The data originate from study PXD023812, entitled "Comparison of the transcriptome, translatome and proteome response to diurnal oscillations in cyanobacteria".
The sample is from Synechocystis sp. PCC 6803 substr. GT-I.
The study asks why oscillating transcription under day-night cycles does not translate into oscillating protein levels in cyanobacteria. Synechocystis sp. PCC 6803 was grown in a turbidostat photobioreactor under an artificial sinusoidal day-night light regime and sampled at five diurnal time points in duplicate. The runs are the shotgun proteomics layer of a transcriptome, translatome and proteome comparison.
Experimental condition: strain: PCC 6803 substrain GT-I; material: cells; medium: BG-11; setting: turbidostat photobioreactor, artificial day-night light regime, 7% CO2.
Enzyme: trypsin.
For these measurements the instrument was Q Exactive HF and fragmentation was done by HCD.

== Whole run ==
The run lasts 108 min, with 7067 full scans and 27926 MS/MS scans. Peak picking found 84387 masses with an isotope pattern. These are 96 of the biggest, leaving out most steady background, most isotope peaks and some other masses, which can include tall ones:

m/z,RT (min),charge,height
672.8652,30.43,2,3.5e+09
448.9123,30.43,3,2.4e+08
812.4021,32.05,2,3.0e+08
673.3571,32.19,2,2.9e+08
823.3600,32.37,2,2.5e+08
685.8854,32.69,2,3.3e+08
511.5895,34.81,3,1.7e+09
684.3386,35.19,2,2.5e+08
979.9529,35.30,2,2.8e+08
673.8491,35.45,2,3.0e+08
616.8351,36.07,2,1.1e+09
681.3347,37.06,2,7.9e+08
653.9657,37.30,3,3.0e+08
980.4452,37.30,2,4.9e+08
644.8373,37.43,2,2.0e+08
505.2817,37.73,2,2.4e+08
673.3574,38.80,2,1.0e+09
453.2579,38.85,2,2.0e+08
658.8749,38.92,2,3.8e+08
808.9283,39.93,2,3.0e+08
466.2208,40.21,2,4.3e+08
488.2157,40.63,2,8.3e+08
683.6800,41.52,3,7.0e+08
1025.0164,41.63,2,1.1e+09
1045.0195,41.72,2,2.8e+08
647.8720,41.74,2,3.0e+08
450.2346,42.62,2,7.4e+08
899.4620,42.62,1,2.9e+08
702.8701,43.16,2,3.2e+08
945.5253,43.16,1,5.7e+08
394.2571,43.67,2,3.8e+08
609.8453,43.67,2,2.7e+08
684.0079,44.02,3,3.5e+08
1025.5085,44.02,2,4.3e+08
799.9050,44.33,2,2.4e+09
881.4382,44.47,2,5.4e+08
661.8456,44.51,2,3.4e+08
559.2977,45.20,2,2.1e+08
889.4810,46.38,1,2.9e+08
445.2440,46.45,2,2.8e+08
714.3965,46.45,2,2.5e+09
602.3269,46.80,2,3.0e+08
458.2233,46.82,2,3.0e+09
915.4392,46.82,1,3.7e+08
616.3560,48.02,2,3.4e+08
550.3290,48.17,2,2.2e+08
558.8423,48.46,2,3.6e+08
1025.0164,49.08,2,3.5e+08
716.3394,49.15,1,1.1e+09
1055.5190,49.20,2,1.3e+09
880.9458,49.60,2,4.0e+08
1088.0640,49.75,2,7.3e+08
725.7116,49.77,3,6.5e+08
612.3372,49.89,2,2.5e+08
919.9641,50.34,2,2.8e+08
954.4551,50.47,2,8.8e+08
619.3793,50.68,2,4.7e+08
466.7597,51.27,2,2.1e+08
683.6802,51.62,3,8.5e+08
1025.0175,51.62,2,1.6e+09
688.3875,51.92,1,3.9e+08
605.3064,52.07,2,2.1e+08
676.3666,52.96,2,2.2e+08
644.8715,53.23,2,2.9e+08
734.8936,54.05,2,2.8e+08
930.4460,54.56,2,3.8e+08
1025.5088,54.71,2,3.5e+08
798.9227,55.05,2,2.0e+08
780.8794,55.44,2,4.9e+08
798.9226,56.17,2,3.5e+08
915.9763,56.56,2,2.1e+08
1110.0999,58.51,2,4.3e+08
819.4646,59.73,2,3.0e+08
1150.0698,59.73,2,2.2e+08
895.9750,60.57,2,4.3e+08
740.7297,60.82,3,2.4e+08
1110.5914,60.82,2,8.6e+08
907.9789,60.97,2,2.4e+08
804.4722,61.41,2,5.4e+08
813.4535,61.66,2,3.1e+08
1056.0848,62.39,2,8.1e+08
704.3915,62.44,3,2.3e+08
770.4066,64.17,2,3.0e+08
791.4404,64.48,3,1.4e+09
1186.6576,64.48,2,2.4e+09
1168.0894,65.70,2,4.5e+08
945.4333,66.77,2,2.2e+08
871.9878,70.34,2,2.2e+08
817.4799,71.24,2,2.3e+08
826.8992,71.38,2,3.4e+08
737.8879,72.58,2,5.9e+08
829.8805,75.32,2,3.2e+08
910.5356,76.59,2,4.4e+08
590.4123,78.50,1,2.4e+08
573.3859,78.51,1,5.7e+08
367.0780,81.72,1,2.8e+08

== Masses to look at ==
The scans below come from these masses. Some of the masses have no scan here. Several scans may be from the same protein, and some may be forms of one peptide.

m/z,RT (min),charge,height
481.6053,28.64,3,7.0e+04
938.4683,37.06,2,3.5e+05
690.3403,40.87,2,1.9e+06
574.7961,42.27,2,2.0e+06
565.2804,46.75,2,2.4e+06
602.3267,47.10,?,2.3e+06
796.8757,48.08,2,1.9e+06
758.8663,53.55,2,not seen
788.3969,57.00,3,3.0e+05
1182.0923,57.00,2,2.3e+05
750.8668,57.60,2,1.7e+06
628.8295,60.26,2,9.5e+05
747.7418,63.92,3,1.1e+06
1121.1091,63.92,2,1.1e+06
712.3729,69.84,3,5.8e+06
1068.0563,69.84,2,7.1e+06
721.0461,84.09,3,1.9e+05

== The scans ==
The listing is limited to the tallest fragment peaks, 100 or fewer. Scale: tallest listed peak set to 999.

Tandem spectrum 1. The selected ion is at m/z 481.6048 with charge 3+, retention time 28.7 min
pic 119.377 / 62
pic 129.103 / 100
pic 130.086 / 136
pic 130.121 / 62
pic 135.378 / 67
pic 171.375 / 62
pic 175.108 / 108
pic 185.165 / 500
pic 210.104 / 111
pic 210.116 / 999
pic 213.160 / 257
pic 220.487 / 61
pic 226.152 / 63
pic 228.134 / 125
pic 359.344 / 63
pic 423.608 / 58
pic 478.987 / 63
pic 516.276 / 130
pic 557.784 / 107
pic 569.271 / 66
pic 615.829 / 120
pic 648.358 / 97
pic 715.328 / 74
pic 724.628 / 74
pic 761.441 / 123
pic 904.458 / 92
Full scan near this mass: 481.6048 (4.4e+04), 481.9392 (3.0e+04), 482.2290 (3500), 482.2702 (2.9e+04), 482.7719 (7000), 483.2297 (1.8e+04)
Annotated peaks:
210.116: y4^2
516.276: y5
904.458: y8
615.829: y11^2
213.160: b2
129.103: y1-H2O
130.086: y1-NH3
557.784: y10-NH3^2
185.165: a2
228.134: VQ internal
Putative peptide: VLVQVMKEPTGNK (prob. 0.90)

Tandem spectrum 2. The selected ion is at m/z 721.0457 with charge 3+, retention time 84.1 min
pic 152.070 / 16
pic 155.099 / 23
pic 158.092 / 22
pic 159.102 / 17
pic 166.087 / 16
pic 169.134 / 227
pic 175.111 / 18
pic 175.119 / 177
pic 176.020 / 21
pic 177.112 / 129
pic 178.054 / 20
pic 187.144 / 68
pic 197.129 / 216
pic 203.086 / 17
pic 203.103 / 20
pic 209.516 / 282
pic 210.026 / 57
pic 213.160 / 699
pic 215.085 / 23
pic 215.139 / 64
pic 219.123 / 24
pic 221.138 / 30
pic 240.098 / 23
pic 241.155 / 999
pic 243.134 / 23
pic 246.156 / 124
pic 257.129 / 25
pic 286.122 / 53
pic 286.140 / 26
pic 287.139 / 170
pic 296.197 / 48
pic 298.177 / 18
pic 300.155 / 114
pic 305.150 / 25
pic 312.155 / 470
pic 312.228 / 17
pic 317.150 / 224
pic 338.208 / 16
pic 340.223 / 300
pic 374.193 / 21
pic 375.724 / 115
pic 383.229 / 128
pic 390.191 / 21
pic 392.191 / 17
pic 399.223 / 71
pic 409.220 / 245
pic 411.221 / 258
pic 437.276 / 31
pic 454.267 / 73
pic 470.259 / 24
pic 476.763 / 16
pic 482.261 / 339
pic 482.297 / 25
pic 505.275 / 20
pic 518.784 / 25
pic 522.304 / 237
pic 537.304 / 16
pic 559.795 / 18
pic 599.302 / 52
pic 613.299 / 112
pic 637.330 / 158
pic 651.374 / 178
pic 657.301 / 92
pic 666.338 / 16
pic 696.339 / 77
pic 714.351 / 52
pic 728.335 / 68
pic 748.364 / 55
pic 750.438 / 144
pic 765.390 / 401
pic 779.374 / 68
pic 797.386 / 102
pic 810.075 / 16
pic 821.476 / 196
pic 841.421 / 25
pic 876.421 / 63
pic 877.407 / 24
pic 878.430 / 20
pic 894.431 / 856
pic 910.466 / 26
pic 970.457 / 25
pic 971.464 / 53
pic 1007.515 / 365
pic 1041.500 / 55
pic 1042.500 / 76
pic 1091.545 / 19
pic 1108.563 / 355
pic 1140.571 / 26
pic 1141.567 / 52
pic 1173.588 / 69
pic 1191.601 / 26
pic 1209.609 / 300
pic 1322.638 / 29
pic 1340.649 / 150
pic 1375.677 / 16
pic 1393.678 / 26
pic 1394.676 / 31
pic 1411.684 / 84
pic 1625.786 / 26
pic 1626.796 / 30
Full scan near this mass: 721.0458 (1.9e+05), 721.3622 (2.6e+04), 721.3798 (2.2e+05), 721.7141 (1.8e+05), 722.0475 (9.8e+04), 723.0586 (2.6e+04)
Annotated peaks:
175.119: y1
246.156: y2
409.220: y3
522.304: y4
637.330: y5
765.390: y6
894.431: y7
1007.515: y8
1108.563: y9
1209.609: y10
1340.649: y11
1411.684: y12
1625.786: y14
241.155: b2
340.223: b3
437.276: b4
651.374: b6
750.438: b7
821.476: b8
158.092: y1-NH3
392.191: y3-NH3
505.275: y4-NH3
748.364: y6-NH3
374.193: y6-H2O^2
876.421: y7-H2O
877.407: y7-NH3
1091.545: y9-NH3
1191.601: y10-H2O
1322.638: y11-H2O
1393.678: y12-H2O
213.160: a2
312.228: a3
169.134: VP-CO internal
187.144: TL-CO internal
197.129: VP internal
203.086: AM internal
203.103: TT internal
215.139: TL internal
243.134: LE internal
286.140: DVA internal
296.197: VPV internal
312.155: PVD internal
411.221: VPVD internal
482.261: PVDVA internal
613.299: PVDVAM internal
1394.676: y12-H2O+i
1626.796: y14+i
Putative peptide: [+26.0157]-TLVPVDVAMTTLEQDIYAR (prob. 0.70)

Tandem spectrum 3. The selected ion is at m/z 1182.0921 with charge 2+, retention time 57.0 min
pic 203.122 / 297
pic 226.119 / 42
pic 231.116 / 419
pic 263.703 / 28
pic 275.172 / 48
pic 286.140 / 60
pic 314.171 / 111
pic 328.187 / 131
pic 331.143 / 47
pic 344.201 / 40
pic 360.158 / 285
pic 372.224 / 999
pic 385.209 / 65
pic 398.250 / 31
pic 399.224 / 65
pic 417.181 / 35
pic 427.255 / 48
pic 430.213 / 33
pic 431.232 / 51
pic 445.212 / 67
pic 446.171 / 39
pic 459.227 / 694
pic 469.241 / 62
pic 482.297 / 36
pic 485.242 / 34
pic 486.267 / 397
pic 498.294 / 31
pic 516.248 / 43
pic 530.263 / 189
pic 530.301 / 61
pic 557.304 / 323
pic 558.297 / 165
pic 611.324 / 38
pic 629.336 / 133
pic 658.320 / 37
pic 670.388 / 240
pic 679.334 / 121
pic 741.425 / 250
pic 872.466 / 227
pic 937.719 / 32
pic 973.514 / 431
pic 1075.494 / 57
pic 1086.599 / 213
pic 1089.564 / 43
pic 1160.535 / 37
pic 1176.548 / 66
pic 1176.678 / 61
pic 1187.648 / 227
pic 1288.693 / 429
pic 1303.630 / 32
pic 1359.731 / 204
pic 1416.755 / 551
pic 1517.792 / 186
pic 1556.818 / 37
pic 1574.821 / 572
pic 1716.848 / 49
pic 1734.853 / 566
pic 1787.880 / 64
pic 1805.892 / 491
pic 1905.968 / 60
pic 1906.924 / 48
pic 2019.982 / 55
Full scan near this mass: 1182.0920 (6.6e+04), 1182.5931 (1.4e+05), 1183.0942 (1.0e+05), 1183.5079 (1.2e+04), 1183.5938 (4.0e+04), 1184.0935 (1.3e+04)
Annotated peaks:
275.172: y3
372.224: y4
486.267: y5
557.304: y6
670.388: y7
741.425: y8
872.466: y9
973.514: y10
1086.599: y11
1187.648: y12
1288.693: y13
1359.731: y14
1416.755: y15
1517.792: y16
1574.821: y17
1734.853: y18
1805.892: y19
2019.982: y21
231.116: b2
344.201: b3
459.227: b4
558.297: b5
629.336: b6
1075.494: b11
1176.548: b12
469.241: y5-NH3
1556.818: y17-H2O
1716.848: y18-H2O
1787.880: y19-H2O
611.324: b6-H2O
203.122: a2
431.232: a4
530.301: a5
226.119: PGA internal
286.140: DVA internal
328.187: LDV internal
331.143: VAC[+57.0215] internal
360.158: MLD internal
399.224: LDVA internal
446.171: DVAC[+57.0215] internal
Putative peptide: VMLDVAC[+57.0215]GTGATTLTMALANPGAK (prob. 0.99)

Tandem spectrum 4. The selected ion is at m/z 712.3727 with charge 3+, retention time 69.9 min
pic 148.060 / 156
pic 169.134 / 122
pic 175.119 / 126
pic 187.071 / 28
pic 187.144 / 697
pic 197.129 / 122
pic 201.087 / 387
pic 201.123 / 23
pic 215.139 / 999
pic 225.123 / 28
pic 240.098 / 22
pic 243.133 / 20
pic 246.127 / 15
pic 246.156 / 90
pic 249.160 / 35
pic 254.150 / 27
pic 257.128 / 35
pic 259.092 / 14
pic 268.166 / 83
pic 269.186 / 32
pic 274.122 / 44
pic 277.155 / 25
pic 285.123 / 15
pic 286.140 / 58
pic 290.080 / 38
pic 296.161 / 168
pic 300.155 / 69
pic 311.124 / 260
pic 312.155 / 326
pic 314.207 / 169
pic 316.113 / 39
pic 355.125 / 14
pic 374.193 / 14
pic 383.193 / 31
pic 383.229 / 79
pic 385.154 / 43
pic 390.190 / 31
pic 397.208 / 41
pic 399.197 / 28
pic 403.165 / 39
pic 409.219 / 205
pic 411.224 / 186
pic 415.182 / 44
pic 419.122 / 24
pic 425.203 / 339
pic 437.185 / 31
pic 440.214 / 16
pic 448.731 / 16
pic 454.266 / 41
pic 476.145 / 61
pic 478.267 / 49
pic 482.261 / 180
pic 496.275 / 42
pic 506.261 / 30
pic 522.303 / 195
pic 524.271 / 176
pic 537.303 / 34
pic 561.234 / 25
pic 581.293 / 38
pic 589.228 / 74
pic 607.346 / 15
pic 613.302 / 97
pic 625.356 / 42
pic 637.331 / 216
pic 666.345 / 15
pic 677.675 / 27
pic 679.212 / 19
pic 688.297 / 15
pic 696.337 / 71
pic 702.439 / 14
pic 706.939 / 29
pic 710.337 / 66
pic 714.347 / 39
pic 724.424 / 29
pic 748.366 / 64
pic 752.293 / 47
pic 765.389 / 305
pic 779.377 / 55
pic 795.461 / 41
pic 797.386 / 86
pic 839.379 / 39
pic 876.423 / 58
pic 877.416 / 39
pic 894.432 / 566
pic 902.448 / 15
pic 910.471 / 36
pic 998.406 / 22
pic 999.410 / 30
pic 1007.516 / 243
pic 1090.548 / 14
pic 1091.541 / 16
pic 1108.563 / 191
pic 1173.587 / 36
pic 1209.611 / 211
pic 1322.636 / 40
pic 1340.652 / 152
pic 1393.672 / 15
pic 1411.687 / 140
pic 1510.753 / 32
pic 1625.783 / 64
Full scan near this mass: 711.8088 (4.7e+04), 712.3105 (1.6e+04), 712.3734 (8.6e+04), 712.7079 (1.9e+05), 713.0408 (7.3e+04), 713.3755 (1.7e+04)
Annotated peaks:
175.119: y1
246.156: y2
409.219: y3
522.303: y4
637.331: y5
765.389: y6
894.432: y7
1007.516: y8
1108.563: y9
1209.611: y10
1340.652: y11
1411.687: y12
1510.753: y13
1625.783: y14
215.139: b2
314.207: b3
625.356: b6
724.424: b7
795.461: b8
748.366: y6-NH3
374.193: y6-H2O^2
876.423: y7-H2O
1090.548: y9-H2O
1091.541: y9-NH3
1322.636: y11-H2O
1393.672: y12-H2O
902.448: y16-H2O^2
197.129: b2-H2O
607.346: b6-H2O
187.144: a2
225.123: LE-H2O internal
243.133: LE internal
249.160: IY-CO internal
277.155: IY internal
286.140: DVA internal
312.155: PVD internal
411.224: VPVD internal
482.261: PVDVA internal
613.302: PVDVAM internal
Putative peptide: TLVPVDVAMTTLEQDIYAR (prob. 0.99)

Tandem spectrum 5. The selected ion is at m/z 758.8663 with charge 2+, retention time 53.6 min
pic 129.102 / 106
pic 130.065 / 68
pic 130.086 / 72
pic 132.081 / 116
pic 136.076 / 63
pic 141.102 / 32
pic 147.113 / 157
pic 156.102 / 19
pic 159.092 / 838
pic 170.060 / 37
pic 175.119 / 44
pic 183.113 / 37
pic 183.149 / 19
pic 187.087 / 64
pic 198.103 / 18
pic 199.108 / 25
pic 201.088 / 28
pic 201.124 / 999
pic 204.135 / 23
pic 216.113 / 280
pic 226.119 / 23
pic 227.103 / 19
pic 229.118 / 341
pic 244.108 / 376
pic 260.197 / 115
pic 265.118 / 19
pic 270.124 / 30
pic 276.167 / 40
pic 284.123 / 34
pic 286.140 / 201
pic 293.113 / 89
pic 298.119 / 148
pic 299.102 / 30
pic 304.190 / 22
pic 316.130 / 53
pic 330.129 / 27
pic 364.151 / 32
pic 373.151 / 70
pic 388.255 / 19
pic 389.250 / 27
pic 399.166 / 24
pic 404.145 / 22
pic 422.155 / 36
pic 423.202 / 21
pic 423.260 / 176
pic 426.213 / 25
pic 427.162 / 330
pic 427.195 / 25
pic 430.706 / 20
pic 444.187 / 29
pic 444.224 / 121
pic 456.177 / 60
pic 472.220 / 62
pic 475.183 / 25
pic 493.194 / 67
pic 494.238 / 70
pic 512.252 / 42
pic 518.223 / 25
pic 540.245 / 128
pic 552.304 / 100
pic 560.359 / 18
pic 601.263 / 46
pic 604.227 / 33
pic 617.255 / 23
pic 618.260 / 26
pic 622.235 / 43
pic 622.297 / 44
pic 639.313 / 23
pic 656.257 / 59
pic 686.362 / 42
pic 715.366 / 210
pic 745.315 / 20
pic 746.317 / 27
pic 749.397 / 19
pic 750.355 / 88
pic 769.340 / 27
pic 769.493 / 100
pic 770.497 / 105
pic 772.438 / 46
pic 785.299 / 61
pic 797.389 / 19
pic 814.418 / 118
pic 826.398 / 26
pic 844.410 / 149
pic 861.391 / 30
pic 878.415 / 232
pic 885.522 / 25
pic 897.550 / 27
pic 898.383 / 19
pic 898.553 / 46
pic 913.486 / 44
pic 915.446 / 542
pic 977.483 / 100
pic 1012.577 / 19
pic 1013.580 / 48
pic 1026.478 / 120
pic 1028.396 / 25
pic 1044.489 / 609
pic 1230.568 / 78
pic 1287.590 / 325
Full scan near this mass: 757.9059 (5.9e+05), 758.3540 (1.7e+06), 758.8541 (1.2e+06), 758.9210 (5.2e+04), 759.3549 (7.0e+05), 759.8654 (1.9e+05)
Annotated peaks:
175.119: y1
276.167: y2
423.202: y3
494.238: y4
622.297: y5
750.355: y6
878.415: y7
977.483: y8
298.119: b2
427.162: b3
540.245: b4
639.313: b5
686.362: y6-CH4SO
814.418: y7-CH4SO
861.391: y7-NH3
430.706: y7-H2O^2
913.486: y8-CH4SO
270.124: a2
399.166: a3
512.252: a4
159.092: imm. W
Putative peptide: [-17.0265]-QWELVQQQAM[+15.9949]TR (prob. 0.99)

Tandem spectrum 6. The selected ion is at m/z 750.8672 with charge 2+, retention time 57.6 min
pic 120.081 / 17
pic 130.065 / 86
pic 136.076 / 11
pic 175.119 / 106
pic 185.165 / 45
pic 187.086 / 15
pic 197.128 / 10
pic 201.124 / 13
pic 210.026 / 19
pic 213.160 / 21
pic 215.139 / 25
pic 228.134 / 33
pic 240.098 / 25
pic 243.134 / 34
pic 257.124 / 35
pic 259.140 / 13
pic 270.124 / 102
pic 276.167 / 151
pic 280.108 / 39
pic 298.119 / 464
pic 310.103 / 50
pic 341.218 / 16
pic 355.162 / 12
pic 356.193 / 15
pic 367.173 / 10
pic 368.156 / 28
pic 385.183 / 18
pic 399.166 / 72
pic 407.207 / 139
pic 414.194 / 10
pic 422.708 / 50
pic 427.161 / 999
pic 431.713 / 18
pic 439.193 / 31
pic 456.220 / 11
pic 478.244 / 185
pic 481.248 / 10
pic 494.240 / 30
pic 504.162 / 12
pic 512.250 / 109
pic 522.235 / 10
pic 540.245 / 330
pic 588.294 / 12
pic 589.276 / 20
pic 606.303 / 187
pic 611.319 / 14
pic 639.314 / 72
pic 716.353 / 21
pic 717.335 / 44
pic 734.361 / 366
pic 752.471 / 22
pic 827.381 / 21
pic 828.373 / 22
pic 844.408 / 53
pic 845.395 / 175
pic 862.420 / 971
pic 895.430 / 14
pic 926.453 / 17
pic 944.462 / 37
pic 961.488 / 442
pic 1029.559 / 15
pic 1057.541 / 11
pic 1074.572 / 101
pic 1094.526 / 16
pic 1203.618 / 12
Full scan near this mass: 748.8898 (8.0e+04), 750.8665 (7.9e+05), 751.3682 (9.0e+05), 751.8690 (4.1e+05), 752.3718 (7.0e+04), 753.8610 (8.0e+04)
Relative to scan 5, this peptide measures about 16.00 Da lighter. Recurring here: scan 5's b2, b3, b4, b5, y1 and y2. Shifted by that mass: scan 5's y3 to 407.207, y4 to 478.244, y5 to 606.303, y6 to 734.361, y7 to 862.420.
Annotated peaks:
175.119: y1
276.167: y2
407.207: y3
478.244: y4
606.303: y5
734.361: y6
862.420: y7
431.713: y7^2
961.488: y8
481.248: y8^2
1074.572: y9
1203.618: y10
298.119: b2
427.161: b3
540.245: b4
639.314: b5
895.430: b7
1094.526: b9
259.140: y2-NH3
588.294: y5-H2O
589.276: y5-NH3
716.353: y6-H2O
717.335: y6-NH3
844.408: y7-H2O
845.395: y7-NH3
422.708: y7-H2O^2
944.462: y8-NH3
1057.541: y9-NH3
280.108: b2-H2O
522.235: b4-H2O
270.124: a2
399.166: a3
512.250: a4
611.319: a5
185.165: LV-CO internal
213.160: LV internal
215.139: EL-CO internal
228.134: VQ internal
243.134: EL internal
257.124: QQ internal
341.218: LVQ internal
356.193: VQQ internal
385.183: QQQ internal
456.220: QQQA internal
Putative peptide: [-17.0265]-QWELVQQQAMTR (prob. 0.99)

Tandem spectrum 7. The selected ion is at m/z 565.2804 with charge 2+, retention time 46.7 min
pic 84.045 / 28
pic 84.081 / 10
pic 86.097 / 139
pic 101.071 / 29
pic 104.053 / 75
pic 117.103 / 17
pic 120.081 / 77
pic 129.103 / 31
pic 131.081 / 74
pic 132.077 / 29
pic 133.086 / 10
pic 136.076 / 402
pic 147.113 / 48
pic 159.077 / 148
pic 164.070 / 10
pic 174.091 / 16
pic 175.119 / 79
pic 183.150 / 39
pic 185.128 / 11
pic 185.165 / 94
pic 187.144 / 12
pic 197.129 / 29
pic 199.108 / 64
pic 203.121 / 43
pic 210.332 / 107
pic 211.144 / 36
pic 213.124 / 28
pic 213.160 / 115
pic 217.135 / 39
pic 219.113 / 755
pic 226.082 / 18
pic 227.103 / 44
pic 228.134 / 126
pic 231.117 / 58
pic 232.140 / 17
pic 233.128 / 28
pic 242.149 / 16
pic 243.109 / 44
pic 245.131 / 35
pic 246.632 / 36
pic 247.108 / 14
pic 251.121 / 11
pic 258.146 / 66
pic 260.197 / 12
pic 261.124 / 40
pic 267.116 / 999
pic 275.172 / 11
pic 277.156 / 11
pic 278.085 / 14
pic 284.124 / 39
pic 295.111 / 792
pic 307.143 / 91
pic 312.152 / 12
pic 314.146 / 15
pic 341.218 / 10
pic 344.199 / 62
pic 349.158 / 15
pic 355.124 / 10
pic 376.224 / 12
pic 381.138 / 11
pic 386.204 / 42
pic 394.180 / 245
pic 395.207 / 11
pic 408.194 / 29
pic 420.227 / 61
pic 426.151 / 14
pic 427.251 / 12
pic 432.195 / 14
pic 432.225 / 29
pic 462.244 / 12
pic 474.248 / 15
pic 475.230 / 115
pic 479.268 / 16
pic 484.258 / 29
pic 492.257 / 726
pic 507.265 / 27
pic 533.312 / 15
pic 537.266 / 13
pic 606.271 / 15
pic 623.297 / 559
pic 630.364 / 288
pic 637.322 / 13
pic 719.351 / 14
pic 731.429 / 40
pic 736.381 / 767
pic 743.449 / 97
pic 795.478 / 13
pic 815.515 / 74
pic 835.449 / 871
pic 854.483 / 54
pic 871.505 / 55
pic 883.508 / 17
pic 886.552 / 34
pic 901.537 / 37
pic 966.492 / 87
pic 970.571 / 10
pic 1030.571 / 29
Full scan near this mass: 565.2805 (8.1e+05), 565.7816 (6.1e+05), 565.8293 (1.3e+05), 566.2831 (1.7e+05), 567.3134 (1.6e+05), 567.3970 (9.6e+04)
Annotated peaks:
175.119: y1
232.140: y2
395.207: y3
492.257: y4
246.632: y4^2
623.297: y5
312.152: y5^2
736.381: y6
835.449: y7
966.492: y8
295.111: b2
394.180: b3
507.265: b4
474.248: y4-H2O
475.230: y4-NH3
606.271: y5-NH3
719.351: y6-NH3
267.116: a2
479.268: a4
185.165: VL-CO internal
203.121: MV-CO internal
213.160: VL internal
217.135: LM-CO internal
231.117: MV internal
233.128: PY-CO internal
245.131: LM internal
261.124: PY internal
344.199: MVL internal
86.097: imm. L/I
104.053: imm. M
136.076: imm. Y
Putative peptide: YMVLMPYGR (prob. 0.99)

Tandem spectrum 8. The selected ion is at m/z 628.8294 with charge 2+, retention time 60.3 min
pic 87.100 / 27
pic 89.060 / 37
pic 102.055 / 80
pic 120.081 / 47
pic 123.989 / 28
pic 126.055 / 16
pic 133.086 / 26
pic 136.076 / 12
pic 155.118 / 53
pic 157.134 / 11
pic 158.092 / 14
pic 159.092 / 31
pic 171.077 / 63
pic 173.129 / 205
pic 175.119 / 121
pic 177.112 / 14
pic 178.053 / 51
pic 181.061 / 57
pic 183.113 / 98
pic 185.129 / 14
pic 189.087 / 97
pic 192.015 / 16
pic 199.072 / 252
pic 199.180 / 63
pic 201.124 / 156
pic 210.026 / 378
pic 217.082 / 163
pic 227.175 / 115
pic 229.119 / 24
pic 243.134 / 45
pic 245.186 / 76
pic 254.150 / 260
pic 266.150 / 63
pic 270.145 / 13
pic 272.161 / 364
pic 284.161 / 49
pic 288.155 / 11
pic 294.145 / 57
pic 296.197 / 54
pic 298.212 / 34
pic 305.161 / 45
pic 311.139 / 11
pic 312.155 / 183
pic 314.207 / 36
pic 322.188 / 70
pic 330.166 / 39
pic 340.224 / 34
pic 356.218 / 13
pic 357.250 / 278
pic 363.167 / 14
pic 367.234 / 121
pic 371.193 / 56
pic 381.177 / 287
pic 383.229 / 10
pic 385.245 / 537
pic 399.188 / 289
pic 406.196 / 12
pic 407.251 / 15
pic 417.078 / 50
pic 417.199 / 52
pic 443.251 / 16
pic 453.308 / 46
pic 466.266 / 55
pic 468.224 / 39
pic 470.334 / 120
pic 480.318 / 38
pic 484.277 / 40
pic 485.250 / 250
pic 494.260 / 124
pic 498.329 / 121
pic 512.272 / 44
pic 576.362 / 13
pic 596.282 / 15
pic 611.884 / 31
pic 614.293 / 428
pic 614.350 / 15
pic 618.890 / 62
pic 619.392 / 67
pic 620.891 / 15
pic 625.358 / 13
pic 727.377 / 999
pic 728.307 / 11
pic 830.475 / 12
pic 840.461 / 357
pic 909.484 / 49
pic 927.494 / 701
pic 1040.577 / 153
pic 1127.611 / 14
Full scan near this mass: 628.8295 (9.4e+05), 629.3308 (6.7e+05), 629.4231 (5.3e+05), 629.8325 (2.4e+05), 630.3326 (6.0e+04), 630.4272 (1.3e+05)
Annotated peaks:
175.119: y1
322.188: y2
485.250: y3
614.293: y4
727.377: y5
840.461: y6
927.494: y7
1040.577: y8
1127.611: y9
217.082: b2
330.166: b3
417.199: b4
158.092: y1-NH3
305.161: y2-NH3
468.224: y3-NH3
596.282: y4-H2O
909.484: y7-H2O
199.072: b2-H2O
312.155: b3-H2O
399.188: b4-H2O
512.272: b5-H2O
625.358: b6-H2O
102.055: a1
189.087: a2
173.129: SL-CO internal
183.113: SL-H2O internal
199.180: IL-CO internal
201.124: SL internal
227.175: IL internal
243.134: LE internal
270.145: SLS-H2O internal
288.155: SLS internal
296.197: LSI-H2O internal
311.139: YF internal
314.207: LSI internal
356.218: ILE internal
406.196: LEY internal
443.251: SILE internal
120.081: imm. F
136.076: imm. Y
Putative peptide: ESLSILEYFR (prob. 0.99)

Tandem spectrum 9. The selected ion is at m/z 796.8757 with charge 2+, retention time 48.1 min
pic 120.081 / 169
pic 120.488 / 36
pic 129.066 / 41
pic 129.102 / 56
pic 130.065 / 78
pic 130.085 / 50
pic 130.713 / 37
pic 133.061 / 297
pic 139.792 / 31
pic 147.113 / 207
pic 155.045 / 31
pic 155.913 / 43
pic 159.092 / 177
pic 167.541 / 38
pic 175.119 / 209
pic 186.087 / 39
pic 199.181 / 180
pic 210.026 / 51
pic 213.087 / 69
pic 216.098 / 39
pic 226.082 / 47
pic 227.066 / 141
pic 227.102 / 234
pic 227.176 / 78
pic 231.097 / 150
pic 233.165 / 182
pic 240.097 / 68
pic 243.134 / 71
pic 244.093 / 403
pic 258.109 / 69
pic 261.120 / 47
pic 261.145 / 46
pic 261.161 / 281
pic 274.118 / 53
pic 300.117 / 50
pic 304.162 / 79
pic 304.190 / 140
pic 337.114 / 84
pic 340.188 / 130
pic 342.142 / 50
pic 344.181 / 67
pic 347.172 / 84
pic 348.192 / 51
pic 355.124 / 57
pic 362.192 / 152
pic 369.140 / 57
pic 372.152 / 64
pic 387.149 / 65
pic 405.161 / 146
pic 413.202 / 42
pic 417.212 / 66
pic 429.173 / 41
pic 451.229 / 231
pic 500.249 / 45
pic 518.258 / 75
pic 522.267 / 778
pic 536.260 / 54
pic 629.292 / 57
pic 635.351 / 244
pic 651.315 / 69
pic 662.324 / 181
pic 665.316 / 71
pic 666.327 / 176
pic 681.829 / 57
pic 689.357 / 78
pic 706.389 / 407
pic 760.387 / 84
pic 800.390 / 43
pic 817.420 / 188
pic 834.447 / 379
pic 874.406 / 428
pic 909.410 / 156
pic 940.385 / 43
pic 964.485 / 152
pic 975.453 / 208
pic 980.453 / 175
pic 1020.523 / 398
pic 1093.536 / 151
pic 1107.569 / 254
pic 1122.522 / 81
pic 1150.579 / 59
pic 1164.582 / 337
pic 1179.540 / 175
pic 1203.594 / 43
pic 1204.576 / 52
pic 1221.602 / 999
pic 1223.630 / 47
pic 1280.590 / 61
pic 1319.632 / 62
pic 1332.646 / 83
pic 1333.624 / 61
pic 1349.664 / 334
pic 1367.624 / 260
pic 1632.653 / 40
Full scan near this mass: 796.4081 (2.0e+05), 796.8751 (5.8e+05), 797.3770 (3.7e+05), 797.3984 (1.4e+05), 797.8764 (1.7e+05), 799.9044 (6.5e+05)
Annotated peaks:
175.119: y1
304.162: y2
451.229: y3
522.267: y4
635.351: y5
706.389: y6
834.447: y7
1020.523: y8
1107.569: y9
1164.582: y10
1221.602: y11
1349.664: y12
244.093: b2
372.152: b3
429.173: b4
689.357: y6-NH3
817.420: y7-NH3
1203.594: y11-H2O
1204.576: y11-NH3
666.327: y12-H2O^2
226.082: b2-H2O
227.066: b2-NH3
355.124: b3-NH3
940.385: b9-H2O
216.098: a2
186.087: QG internal
274.118: SW internal
120.081: imm. F
159.092: imm. W
Putative peptide: DQQGGSWQAIAFER (prob. 0.99)

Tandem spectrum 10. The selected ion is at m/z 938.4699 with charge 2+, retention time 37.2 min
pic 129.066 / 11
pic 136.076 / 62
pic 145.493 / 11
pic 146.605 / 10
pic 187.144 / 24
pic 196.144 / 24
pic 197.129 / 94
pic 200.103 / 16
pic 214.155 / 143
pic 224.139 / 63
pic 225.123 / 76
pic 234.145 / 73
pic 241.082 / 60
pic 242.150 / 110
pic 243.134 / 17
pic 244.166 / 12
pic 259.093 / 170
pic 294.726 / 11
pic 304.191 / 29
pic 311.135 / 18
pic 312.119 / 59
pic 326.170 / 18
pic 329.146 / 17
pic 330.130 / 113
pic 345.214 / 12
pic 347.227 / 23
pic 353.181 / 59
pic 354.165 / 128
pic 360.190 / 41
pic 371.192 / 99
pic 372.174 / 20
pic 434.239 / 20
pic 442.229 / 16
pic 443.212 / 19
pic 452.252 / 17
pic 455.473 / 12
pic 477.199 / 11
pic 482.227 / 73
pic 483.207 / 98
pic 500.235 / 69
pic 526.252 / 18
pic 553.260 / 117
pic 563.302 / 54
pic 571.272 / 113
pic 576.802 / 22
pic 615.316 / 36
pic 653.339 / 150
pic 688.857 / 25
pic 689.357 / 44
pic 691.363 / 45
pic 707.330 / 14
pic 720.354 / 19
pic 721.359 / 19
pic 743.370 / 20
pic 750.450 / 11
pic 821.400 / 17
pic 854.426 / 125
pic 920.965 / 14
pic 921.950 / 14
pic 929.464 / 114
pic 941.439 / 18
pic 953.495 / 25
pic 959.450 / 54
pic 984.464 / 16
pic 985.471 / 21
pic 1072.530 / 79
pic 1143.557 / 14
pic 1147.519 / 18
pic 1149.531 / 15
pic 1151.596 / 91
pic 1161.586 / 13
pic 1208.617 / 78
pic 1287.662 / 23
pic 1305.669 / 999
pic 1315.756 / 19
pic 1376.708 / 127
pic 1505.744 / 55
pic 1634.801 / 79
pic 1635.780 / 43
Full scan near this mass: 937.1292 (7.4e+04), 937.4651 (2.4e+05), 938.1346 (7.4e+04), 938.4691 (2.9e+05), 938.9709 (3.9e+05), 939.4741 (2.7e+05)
Annotated peaks:
234.145: y2
347.227: y3
563.302: y5
691.363: y6
854.426: y7
953.495: y8
1151.596: y10
1208.617: y11
1305.669: y12
653.339: y12^2
1376.708: y13
688.857: y13^2
1505.744: y14
1634.801: y15
242.150: b2
371.192: b3
500.235: b4
571.272: b5
1287.662: y12-H2O
224.139: b2-H2O
225.123: b2-NH3
353.181: b3-H2O
354.165: b3-NH3
482.227: b4-H2O
483.207: b4-NH3
553.260: b5-H2O
707.330: b7-H2O
214.155: a2
929.464: parent-H2O^2
241.082: EE-H2O internal
243.134: LE internal
259.093: EE internal
312.119: EEA-H2O internal
330.130: EEA internal
372.174: LEE internal
443.212: LEEA internal
452.252: PGPTV internal
615.316: PGPTVY internal
136.076: imm. Y
Putative peptide: QLEEAPGPTVYQSEISK (prob. 0.99)

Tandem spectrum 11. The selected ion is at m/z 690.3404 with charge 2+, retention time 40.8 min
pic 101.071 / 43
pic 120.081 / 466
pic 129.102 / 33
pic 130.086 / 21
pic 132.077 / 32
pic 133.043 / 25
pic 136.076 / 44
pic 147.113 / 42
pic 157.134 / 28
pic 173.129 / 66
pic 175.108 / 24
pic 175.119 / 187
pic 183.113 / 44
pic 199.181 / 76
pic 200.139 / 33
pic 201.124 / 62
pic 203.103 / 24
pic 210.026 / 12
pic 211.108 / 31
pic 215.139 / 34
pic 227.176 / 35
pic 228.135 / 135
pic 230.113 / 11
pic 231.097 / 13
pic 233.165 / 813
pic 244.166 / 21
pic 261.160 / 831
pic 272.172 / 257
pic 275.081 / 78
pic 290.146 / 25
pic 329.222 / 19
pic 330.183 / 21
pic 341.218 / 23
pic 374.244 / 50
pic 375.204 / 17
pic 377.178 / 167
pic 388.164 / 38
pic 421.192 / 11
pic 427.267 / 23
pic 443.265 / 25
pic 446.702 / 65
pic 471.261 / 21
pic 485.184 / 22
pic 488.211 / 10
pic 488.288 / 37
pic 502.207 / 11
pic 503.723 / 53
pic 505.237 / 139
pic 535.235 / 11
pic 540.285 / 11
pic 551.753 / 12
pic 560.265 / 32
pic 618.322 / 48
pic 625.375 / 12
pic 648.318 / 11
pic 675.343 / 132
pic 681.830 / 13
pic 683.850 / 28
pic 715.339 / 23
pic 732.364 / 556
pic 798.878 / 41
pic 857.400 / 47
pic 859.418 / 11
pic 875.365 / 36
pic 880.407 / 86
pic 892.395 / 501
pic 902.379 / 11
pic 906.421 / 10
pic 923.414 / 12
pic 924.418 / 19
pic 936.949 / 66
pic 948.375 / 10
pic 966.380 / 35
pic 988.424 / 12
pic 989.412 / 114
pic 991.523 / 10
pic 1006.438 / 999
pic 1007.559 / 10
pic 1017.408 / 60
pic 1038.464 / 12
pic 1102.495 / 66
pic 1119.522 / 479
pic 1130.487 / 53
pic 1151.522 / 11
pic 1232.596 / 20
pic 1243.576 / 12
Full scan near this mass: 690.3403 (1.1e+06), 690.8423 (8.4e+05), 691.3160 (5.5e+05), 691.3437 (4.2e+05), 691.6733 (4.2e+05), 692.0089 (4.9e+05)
Annotated peaks:
175.119: y1
290.146: y2
377.178: y3
505.237: y4
618.322: y5
675.343: y6
732.364: y7
892.395: y8
446.702: y8^2
1006.438: y9
503.723: y9^2
1119.522: y10
560.265: y10^2
1232.596: y11
261.160: b2
374.244: b3
488.288: b4
648.318: b5
488.211: y4-NH3
715.339: y7-NH3
875.365: y8-NH3
988.424: y9-H2O
989.412: y9-NH3
1102.495: y10-NH3
551.753: y10-NH3^2
471.261: b4-NH3
233.165: a2
681.830: parent-NH3^2
199.181: LI-CO internal
200.139: IN-CO internal
227.176: LI internal
228.135: IN internal
275.081: NC[+57.0215] internal
341.218: LIN internal
388.164: INC[+57.0215] internal
101.071: imm. Q
120.081: imm. F
133.043: imm. C(cam)
Putative peptide: FLINC[+57.0215]GGLQSDR (prob. 0.99)

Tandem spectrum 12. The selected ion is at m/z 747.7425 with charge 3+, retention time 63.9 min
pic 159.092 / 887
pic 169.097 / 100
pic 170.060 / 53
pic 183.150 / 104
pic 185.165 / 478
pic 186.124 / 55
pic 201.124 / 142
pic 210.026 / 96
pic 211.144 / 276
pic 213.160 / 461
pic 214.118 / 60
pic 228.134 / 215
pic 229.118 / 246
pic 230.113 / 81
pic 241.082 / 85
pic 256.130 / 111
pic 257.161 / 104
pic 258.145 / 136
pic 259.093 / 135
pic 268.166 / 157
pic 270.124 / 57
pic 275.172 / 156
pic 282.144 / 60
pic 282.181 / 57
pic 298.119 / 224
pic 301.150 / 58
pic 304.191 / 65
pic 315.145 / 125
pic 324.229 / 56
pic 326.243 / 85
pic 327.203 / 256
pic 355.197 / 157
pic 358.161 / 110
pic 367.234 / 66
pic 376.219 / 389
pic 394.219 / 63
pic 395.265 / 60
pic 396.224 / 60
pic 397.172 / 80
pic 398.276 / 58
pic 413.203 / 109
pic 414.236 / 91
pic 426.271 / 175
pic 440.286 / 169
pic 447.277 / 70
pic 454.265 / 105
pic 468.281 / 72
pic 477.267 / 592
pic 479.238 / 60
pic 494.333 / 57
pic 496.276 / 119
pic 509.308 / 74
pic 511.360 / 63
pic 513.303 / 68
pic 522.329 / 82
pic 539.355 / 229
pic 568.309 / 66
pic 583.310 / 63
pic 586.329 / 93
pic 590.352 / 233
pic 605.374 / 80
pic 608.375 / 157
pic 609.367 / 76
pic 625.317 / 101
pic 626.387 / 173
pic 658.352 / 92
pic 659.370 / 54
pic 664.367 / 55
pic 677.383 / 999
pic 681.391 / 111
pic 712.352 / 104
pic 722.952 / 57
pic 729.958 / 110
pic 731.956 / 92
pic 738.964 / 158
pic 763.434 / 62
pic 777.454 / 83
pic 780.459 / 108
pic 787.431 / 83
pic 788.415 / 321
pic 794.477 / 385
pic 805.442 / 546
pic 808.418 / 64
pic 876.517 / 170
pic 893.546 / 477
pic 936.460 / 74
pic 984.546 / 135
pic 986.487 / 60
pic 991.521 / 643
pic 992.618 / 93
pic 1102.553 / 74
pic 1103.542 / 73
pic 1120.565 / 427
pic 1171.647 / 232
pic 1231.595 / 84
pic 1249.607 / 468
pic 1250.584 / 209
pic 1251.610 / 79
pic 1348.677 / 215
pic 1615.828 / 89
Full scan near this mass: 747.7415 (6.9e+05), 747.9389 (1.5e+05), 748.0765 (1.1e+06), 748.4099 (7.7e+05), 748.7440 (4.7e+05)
Annotated peaks:
275.172: y2
376.219: y3
477.267: y4
590.352: y5
677.383: y6
805.442: y7
991.521: y8
1120.565: y9
1249.607: y10
1348.677: y11
1615.828: y14
808.418: y14^2
213.160: b2
326.243: b3
440.286: b4
539.355: b5
626.387: b6
794.477: b8
893.546: b9
992.618: b10
257.161: y2-H2O
258.145: y2-NH3
659.370: y6-H2O
787.431: y7-H2O
788.415: y7-NH3
394.219: y7-H2O^2
1102.553: y9-H2O
1103.542: y9-NH3
1231.595: y10-H2O
522.329: b5-NH3
608.375: b6-H2O
777.454: b8-NH3
876.517: b9-NH3
185.165: a2
511.360: a5
169.097: PA internal
186.124: NV-CO internal
201.124: SL internal
214.118: NV internal
228.134: LN internal
229.118: VE internal
230.113: TQ internal
241.082: EE-H2O internal
256.130: SPA internal
259.093: EE internal
268.166: PAV internal
301.150: NVS internal
315.145: WQ internal
327.203: VLN internal
355.197: VSPA internal
358.161: VEE internal
367.234: PAVV internal
414.236: LNVS internal
426.271: VLNV internal
496.276: PAVVE internal
625.317: PAVVEE internal
159.092: imm. W
Putative peptide: IVLNVSPAVVEEWQSLTTQK (prob. 0.99)

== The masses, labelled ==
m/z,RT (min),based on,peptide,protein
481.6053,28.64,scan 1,VLVQVMKEPTGNK,rne
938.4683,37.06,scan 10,QLEEAPGPTVYQSEISK,Sll5033 protein (Q6ZEU7)
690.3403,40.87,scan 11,FLINC[+57.0215]GGLQSDR,Sll1495 protein (P74590)
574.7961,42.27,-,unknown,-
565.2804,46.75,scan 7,YMVLMPYGR,rne
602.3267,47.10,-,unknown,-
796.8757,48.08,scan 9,DQQGGSWQAIAFER,Sll5033 protein (Q6ZEU7)
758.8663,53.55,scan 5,[-17.0265]-QWELVQQQAM[+15.9949]TR,rne
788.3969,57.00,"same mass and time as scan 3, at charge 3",VMLDVAC[+57.0215]GTGATTLTMALANPGAK,Sll1693 protein (P73705)
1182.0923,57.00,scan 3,VMLDVAC[+57.0215]GTGATTLTMALANPGAK,Sll1693 protein (P73705)
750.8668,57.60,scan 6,[-17.0265]-QWELVQQQAMTR,rne
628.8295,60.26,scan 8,ESLSILEYFR,rne
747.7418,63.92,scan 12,IVLNVSPAVVEEWQSLTTQK,Sll5033 protein (Q6ZEU7)
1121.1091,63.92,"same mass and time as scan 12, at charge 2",IVLNVSPAVVEEWQSLTTQK,Sll5033 protein (Q6ZEU7)
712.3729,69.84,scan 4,TLVPVDVAMTTLEQDIYAR,rne
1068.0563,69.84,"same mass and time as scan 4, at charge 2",TLVPVDVAMTTLEQDIYAR,rne
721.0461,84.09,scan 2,[+26.0157]-TLVPVDVAMTTLEQDIYAR (uncertain),"rne, if the peptide is right"

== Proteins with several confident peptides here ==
- Scans 1, 4, 5, 6, 7 and 8: 5 peptides of Ribonuclease E (rne, P72656). These scans cover residues 92-104, 118-126, 181-192, 254-263 and 531-549 of its 674 residues. Scan 2 may belong here too.
- Scans 9, 10 and 12: 3 peptides of Sll5033 protein (sll5033, Q6ZEU7). These scans cover residues 36-52, 59-72 and 160-179 of its 179 residues.